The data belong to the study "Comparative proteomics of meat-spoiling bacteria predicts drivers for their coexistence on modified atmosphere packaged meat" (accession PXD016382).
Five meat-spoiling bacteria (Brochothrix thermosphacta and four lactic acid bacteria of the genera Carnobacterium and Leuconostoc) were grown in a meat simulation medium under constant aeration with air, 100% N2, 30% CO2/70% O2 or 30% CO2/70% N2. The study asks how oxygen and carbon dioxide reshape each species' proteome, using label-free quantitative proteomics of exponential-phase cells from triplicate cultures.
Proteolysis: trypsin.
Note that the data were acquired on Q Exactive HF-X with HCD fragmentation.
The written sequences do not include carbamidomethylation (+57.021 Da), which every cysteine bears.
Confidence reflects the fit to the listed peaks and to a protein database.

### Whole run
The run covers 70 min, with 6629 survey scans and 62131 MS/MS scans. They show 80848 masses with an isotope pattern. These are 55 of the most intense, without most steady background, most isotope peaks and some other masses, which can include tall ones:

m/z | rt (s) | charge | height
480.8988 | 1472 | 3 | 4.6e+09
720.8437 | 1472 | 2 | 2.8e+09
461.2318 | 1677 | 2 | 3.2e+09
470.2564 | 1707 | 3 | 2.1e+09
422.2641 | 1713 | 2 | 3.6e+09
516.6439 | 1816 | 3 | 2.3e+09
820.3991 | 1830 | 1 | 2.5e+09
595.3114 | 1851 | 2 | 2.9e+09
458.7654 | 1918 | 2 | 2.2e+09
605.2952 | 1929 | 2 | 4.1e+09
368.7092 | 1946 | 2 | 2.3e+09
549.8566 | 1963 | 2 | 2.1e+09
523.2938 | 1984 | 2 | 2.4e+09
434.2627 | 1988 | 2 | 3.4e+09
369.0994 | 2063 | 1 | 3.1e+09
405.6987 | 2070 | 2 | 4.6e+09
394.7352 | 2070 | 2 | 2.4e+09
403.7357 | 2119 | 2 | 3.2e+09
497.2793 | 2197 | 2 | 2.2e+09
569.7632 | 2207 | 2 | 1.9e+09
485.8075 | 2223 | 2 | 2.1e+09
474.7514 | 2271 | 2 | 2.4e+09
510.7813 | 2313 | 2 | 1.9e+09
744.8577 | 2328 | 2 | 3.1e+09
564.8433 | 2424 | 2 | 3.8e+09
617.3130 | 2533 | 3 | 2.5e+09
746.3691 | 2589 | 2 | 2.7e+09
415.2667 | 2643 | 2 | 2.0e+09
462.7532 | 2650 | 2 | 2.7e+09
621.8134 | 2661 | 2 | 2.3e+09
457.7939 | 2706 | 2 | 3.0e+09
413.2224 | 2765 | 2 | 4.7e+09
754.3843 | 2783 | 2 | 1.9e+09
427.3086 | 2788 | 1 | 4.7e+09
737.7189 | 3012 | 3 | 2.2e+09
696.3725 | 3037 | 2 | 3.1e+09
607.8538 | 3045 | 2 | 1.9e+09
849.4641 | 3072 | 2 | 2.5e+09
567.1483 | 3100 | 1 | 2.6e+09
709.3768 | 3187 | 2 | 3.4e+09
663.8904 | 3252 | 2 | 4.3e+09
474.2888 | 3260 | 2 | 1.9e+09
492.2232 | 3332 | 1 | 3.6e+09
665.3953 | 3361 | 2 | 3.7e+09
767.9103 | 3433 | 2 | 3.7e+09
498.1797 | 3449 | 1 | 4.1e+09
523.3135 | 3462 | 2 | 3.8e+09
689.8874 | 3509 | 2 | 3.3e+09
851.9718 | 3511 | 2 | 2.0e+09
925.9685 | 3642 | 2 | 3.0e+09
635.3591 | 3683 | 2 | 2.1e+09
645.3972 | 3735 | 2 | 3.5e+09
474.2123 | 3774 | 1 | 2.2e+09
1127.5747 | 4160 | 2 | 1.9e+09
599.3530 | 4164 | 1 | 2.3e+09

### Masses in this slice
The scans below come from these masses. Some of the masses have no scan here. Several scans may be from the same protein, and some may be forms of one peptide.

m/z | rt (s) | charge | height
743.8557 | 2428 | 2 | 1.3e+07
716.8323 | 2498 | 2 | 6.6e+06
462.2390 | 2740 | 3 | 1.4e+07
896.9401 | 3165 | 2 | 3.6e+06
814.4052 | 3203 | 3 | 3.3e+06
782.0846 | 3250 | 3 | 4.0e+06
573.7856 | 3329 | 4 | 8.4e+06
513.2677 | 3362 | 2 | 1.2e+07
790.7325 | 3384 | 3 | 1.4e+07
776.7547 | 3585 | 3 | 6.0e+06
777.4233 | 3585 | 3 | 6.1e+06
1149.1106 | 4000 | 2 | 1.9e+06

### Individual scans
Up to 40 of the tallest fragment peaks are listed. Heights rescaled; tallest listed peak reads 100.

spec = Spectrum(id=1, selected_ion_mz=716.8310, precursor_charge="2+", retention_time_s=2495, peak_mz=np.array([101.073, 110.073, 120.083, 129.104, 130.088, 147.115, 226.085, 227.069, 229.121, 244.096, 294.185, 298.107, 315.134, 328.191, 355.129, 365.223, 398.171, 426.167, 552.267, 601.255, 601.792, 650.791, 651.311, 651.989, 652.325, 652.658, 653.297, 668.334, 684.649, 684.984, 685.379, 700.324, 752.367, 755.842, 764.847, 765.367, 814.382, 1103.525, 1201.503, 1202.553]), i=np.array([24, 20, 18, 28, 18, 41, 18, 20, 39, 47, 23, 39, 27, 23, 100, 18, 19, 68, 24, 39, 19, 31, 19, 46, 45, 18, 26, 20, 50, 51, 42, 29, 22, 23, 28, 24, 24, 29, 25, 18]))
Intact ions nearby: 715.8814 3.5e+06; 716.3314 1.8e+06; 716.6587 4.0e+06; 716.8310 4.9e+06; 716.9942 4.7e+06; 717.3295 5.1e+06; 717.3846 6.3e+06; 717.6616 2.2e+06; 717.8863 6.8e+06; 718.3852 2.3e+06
Sequence: HEMCDAAVQLMK
Conf.: weak
Other possibilities: nothing close
From: Pyruvate carboxylase (RAK27_16805, A0AAW9K6R5), if the peptide is right
Assignments:
147.115	y1
130.088	y1-NH3
110.073	immonium H

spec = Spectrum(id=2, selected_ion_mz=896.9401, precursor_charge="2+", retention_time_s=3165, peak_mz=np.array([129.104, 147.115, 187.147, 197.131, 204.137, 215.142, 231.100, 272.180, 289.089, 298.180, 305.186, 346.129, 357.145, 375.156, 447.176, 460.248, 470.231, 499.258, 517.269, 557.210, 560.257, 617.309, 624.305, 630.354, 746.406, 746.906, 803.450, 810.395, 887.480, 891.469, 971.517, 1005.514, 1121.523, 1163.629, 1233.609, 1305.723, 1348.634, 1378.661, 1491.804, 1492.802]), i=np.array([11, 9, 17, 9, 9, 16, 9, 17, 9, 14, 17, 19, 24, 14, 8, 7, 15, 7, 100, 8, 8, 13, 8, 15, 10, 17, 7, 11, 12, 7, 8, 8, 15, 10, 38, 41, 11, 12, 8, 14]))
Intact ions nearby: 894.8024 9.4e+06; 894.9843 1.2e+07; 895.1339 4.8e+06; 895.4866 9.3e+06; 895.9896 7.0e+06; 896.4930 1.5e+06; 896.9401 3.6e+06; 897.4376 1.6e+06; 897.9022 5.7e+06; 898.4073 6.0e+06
Sequence: ITTEDPMNNFLPDTGK
Conf.: very strong
Other possibilities: nothing close
From: Pyruvate carboxylase (RAK27_16805, A0AAW9K6R5)
Assignments:
147.115	y1
204.137	y2
305.186	y3
517.269	y5
630.354	y6
891.469	y8
1005.514	y9
1233.609	y11
617.309	y11^2
1348.634	y12
215.142	b2
129.104	y1-H2O
499.258	y5-H2O
197.131	b2-H2O
298.180	b3-H2O
187.147	a2
231.100	internal TE
346.129	internal TED
447.176	internal TTED

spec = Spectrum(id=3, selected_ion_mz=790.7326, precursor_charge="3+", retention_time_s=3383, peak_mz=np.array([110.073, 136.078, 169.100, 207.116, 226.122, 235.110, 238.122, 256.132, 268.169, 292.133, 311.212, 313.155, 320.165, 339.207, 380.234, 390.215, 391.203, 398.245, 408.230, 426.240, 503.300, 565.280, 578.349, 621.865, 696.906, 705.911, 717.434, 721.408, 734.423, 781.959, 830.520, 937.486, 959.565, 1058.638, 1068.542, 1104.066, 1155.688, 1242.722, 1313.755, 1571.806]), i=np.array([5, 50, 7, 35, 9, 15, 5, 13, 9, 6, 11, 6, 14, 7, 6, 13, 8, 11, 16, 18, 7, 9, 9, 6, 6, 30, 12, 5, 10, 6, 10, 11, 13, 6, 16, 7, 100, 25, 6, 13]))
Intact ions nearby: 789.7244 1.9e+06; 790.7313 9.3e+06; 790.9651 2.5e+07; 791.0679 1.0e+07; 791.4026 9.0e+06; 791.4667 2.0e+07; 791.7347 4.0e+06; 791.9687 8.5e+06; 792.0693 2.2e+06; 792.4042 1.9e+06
Sequence: YAGADAIHPGYGFLSENLTFAR
Conf.: strong
Other possibilities: nothing close
From: Pyruvate carboxylase (RAK27_16805, A0AAW9K6R5)
Assignments:
721.408	y6
937.486	y8
1571.806	y14
1068.542	y20^2
1104.066	y21^2
235.110	b2
292.133	b3
207.116	a2
320.165	internal TFA
110.073	immonium H
136.078	immonium Y
Likely also present: LGPASPVEITLLSQR (2+), giving b3 268.169, b4 339.207, y3 390.215, b5 426.240, y4 503.300, y6 717.434, y7 830.520, y8 959.565, y9 1058.638, y10 1155.688, y11 1242.722, y12 1313.755

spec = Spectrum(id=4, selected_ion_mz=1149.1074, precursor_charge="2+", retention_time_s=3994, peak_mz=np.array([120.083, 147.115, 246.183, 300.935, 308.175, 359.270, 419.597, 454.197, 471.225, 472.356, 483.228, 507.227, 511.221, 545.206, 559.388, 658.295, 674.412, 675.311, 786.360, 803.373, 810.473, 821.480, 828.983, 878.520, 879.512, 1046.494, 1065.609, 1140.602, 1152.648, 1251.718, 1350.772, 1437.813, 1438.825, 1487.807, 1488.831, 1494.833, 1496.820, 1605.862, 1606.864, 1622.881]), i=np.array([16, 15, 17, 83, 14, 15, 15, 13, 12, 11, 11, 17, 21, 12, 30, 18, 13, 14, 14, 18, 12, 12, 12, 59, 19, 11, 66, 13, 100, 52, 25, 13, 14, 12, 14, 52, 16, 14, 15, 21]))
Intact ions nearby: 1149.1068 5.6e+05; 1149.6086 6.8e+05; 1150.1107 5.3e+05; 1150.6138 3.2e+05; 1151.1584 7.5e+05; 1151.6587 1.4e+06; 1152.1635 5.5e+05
Sequence: LDAGNGFQGSVVSPFFDSLLVK
Conf.: very strong
Other possibilities: nothing close
From: Pyruvate carboxylase (RAK27_16805, A0AAW9K6R5)
Assignments:
147.115	y1
246.183	y2
359.270	y3
472.356	y4
559.388	y5
674.412	y6
821.480	y7
1065.609	y9
1152.648	y10
1251.718	y11
1350.772	y12
1437.813	y13
1494.833	y14
1622.881	y15
471.225	b5
675.311	b7
803.373	b8
1046.494	b11
1605.862	y15-NH3
454.197	b5-NH3
511.221	b6-NH3
658.295	b7-NH3
786.360	b8-NH3
1140.602	prec-NH3^2
507.227	internal PFFD
120.083	immonium F
1438.825	y13 M+1
1606.864	y15-NH3 M+1

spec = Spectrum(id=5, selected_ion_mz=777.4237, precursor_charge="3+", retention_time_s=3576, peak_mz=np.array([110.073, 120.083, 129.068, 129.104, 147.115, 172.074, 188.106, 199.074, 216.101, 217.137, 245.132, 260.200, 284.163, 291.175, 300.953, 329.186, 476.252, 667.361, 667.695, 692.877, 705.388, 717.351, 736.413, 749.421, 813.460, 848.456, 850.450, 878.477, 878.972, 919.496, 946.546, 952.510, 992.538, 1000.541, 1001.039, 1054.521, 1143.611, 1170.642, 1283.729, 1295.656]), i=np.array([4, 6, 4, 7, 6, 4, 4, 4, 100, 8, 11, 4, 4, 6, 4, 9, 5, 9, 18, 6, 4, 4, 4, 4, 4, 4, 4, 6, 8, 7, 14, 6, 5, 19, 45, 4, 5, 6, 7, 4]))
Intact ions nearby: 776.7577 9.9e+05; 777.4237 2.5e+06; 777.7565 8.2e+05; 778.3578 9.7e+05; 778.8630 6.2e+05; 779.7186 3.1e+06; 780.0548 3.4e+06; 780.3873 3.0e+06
Sequence: TNIPFMQNVISHPIFLSGNAK as its M+2 isotope
Conf.: weak
Other possibilities: TNIPFMQN(deam)VISHPIFLSGNAK as its M+1 isotope, very weak
The extra dalton could be deamidation or an isotope peak.
From: Pyruvate carboxylase (RAK27_16805, A0AAW9K6R5)
Assignments under the best match:
147.115	y1
476.252	y5
736.413	y7
946.546	y9
1170.642	y11
1283.729	y12
878.477	y16^2
1000.541	y18^2
667.361	y18^3
216.101	b2
329.186	b3
129.104	y1-H2O
199.074	b2-NH3
188.106	a2
172.074	internal GN
217.137	internal PF-CO
245.132	internal PF
717.351	internal PFMQNV
110.073	immonium H
120.083	immonium F
667.695	y18^3 M+1
878.972	y16^2 M+1
1001.039	y18^2 M+1

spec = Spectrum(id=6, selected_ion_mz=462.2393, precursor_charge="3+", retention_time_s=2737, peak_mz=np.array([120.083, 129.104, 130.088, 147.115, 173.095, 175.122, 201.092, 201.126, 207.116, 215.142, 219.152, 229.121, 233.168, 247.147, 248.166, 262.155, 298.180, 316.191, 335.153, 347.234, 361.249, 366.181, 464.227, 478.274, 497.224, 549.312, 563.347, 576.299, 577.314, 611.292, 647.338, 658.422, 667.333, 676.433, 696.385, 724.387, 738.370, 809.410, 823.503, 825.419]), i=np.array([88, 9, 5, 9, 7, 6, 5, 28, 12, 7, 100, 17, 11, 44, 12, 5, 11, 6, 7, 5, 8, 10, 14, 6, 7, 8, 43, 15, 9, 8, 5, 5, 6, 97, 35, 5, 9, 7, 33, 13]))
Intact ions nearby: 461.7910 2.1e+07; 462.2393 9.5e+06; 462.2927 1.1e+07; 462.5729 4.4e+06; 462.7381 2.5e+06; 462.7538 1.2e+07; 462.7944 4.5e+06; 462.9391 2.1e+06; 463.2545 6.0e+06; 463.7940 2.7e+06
Sequence: DLHMIGAAIQCR
Conf.: very strong
Other possibilities: nothing close
From: a variant or close relative of Pyruvate carboxylase (RAK27_16805, A0AAW9K6R5)
Assignments:
175.122	y1
335.153	y2
576.299	y4
647.338	y5
229.121	b2
366.181	b3
497.224	b4
667.333	b6
738.370	b7
809.410	b8
201.126	a2
Likely also present: VEFAMTVK (2+), giving y1 147.115, y3 347.234, y4 478.274, y5 549.312, y6 696.385

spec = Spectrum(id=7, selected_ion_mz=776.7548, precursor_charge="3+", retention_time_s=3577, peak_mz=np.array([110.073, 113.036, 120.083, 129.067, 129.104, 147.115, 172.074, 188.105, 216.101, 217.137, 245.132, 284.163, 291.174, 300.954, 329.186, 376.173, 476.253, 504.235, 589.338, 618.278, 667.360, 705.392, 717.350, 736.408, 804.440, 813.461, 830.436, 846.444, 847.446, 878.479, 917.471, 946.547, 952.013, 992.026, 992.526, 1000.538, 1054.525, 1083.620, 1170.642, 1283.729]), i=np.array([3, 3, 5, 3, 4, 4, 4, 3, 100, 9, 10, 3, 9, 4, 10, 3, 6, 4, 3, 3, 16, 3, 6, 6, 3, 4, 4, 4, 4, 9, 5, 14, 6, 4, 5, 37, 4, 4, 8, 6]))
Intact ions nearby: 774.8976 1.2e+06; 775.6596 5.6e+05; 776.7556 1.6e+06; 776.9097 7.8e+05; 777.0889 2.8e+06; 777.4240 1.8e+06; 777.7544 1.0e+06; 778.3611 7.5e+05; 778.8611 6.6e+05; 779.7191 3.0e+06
Sequence: TNIPFMQNVISHPIFLSGNAK
Conf.: very strong
Other possibilities: nothing close
From: Pyruvate carboxylase (RAK27_16805, A0AAW9K6R5)
Assignments:
147.115	y1
476.253	y5
589.338	y6
736.408	y7
946.547	y9
1170.642	y11
1283.729	y12
878.479	y16^2
952.013	y17^2
1000.538	y18^2
667.360	y18^3
216.101	b2
329.186	b3
129.104	y1-H2O
804.440	y15-NH3^2
992.026	y18-NH3^2
188.105	a2
172.074	internal GN
217.137	internal PF-CO
245.132	internal PF
376.173	internal PFM
504.235	internal PFMQ
618.278	internal PFMQN
717.350	internal PFMQNV
110.073	immonium H
120.083	immonium F
992.526	y18-NH3^2 M+1

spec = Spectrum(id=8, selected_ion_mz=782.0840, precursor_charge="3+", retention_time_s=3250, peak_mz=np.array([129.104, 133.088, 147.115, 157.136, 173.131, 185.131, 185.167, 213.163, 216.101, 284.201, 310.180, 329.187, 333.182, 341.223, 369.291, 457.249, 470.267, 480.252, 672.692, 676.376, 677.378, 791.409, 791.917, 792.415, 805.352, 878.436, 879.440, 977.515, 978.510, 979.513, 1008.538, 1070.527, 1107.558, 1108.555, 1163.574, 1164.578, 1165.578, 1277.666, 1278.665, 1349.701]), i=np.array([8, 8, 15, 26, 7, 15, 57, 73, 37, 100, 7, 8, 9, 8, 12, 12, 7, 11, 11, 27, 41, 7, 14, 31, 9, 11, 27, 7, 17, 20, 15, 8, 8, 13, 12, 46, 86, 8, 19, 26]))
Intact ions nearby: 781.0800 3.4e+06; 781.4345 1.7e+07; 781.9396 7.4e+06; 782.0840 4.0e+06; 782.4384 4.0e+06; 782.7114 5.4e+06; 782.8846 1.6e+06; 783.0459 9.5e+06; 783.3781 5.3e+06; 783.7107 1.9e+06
Compared with scan 7, the neutral mass is about 15.99 Da heavier. The peaks in common include that scan's b2, b3 and y1. Moved by the same mass, divided by the ion's charge: scan 7's y18^2 to 1008.538, y18^3 to 672.692.
Sequence: TNIPFM(ox)QNVISHPIFLSGNAK
Conf.: strong
Other possibilities: nothing close
From: Pyruvate carboxylase (RAK27_16805, A0AAW9K6R5)
Assignments:
147.115	y1
1008.538	y18^2
672.692	y18^3
216.101	b2
329.187	b3
978.510	b17^2
129.104	y1-H2O

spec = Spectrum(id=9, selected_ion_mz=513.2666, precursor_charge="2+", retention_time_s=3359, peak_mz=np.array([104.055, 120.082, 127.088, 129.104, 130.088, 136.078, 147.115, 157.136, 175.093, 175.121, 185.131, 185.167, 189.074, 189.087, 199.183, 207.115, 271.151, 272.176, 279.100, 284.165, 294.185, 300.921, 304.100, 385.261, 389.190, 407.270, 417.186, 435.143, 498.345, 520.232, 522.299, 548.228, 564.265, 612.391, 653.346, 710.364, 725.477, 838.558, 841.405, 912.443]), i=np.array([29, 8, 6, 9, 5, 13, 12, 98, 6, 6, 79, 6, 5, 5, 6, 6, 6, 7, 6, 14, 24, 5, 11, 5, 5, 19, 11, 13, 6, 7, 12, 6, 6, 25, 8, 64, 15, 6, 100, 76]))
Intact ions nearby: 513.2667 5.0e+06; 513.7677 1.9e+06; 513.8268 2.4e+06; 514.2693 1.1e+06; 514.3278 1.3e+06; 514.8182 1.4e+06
Sequence: IAMGMDLFK
Conf.: very strong
Other possibilities: nothing close
From: Pyruvate carboxylase (RAK27_16805, A0AAW9K6R5)
Assignments:
147.115	y1
294.185	y2
407.270	y3
522.299	y4
653.346	y5
710.364	y6
841.405	y7
912.443	y8
185.131	b2
129.104	y1-H2O
130.088	y1-NH3
157.136	a2
304.100	internal GMD
417.186	internal GMDL
435.143	internal MGMD
104.055	immonium M
120.082	immonium F
Likely also present: STLINLIPR (2+), giving y1 175.121, y2 272.176, y3 385.261, y4 498.345, y5 612.391, y6 725.477, y7 838.558

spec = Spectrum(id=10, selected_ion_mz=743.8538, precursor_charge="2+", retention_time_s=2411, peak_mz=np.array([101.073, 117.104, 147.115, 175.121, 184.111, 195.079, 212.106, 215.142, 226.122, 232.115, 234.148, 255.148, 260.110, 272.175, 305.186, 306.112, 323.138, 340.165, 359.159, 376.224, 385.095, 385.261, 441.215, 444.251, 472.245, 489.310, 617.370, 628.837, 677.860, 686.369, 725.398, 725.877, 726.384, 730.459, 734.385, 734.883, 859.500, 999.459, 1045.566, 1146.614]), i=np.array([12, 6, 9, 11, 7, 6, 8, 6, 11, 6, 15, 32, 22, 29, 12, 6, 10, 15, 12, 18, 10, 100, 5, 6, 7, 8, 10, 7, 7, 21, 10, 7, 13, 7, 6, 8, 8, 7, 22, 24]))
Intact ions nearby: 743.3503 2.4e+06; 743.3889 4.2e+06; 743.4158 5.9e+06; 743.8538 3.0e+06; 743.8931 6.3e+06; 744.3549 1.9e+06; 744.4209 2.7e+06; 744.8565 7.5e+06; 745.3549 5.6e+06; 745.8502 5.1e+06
Sequence: VCVQGM(ox)TFDDAVK as its M+1 isotope
Conf.: very weak
Other possibilities: nothing close
From: Pyruvate carboxylase (RAK27_16805, A0AAW9K6R5), if the peptide is right
Assignments:
147.115	y1
999.459	y9
260.110	b2
232.115	a2

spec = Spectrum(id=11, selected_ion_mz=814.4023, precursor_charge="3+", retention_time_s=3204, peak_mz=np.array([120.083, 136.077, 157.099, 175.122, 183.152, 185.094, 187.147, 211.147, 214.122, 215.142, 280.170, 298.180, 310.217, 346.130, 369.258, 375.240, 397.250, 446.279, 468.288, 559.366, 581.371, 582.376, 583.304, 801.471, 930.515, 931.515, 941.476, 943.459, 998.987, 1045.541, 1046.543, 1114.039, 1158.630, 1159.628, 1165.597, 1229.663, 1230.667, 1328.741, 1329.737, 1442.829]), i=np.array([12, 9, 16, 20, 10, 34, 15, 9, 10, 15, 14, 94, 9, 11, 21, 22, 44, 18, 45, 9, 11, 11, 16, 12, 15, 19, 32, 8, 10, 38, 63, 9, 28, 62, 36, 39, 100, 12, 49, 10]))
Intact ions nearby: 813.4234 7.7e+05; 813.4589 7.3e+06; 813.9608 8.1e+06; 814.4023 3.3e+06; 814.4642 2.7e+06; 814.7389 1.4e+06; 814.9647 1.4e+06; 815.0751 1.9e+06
Compared with scan 2, the neutral mass is about 648.32 Da heavier. The peaks in common include scan 2's b2. Moved by the same mass, divided by the ion's charge: that scan's y5 to 1165.597 (y10 here), y11^2 to 941.476 (y16^2 here).
Sequence: ITTEDPMNNFLPDTGKIDTYR
Conf.: strong
Other possibilities: nothing close
From: Pyruvate carboxylase (RAK27_16805, A0AAW9K6R5)
Assignments:
175.122	y1
1165.597	y10
583.304	y10^2
941.476	y16^2
998.987	y17^2
1114.039	y19^2
215.142	b2
298.180	b3-H2O
187.147	a2
346.130	internal TED
120.083	immonium F
136.077	immonium Y
Likely also present: SPIVALDENQLASIR (2+), giving b2 185.094, y3 375.240, b4 397.250, y4 446.279, b5 468.288, y5 559.366, b6 581.371, y7 801.471, y8 930.515, y9 1045.541, y10 1158.630, y11 1229.663, y12 1328.741

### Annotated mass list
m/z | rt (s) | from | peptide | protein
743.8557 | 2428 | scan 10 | VCVQGM(ox)TFDDAVK as its M+1 isotope (only a guess) | Pyruvate carboxylase (A0AAW9K6R5), if the peptide is right
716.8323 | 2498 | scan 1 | HEMCDAAVQLMK (uncertain) | Pyruvate carboxylase (A0AAW9K6R5), if the peptide is right
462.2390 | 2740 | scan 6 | DLHMIGAAIQCR | a variant or close relative of Pyruvate carboxylase (A0AAW9K6R5)
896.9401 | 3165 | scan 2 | ITTEDPMNNFLPDTGK | Pyruvate carboxylase (A0AAW9K6R5)
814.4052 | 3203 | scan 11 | ITTEDPMNNFLPDTGKIDTYR | Pyruvate carboxylase (A0AAW9K6R5)
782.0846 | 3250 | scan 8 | TNIPFM(ox)QNVISHPIFLSGNAK | Pyruvate carboxylase (A0AAW9K6R5)
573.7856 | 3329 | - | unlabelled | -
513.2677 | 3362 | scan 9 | IAMGMDLFK | Pyruvate carboxylase (A0AAW9K6R5)
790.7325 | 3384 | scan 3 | YAGADAIHPGYGFLSENLTFAR | Pyruvate carboxylase (A0AAW9K6R5)
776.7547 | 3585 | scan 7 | TNIPFMQNVISHPIFLSGNAK | Pyruvate carboxylase (A0AAW9K6R5)
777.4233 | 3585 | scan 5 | TNIPFMQNVISHPIFLSGNAK as its M+2 isotope (uncertain) | Pyruvate carboxylase (A0AAW9K6R5)
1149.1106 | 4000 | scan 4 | LDAGNGFQGSVVSPFFDSLLVK | Pyruvate carboxylase (A0AAW9K6R5)

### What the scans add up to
- Scans 2, 3, 4, 5, 6, 7, 8, 9 and 11: 7 peptides of Pyruvate carboxylase (RAK27_16805, A0AAW9K6R5) or of its close relatives. Scans 1 and 10 may belong here too.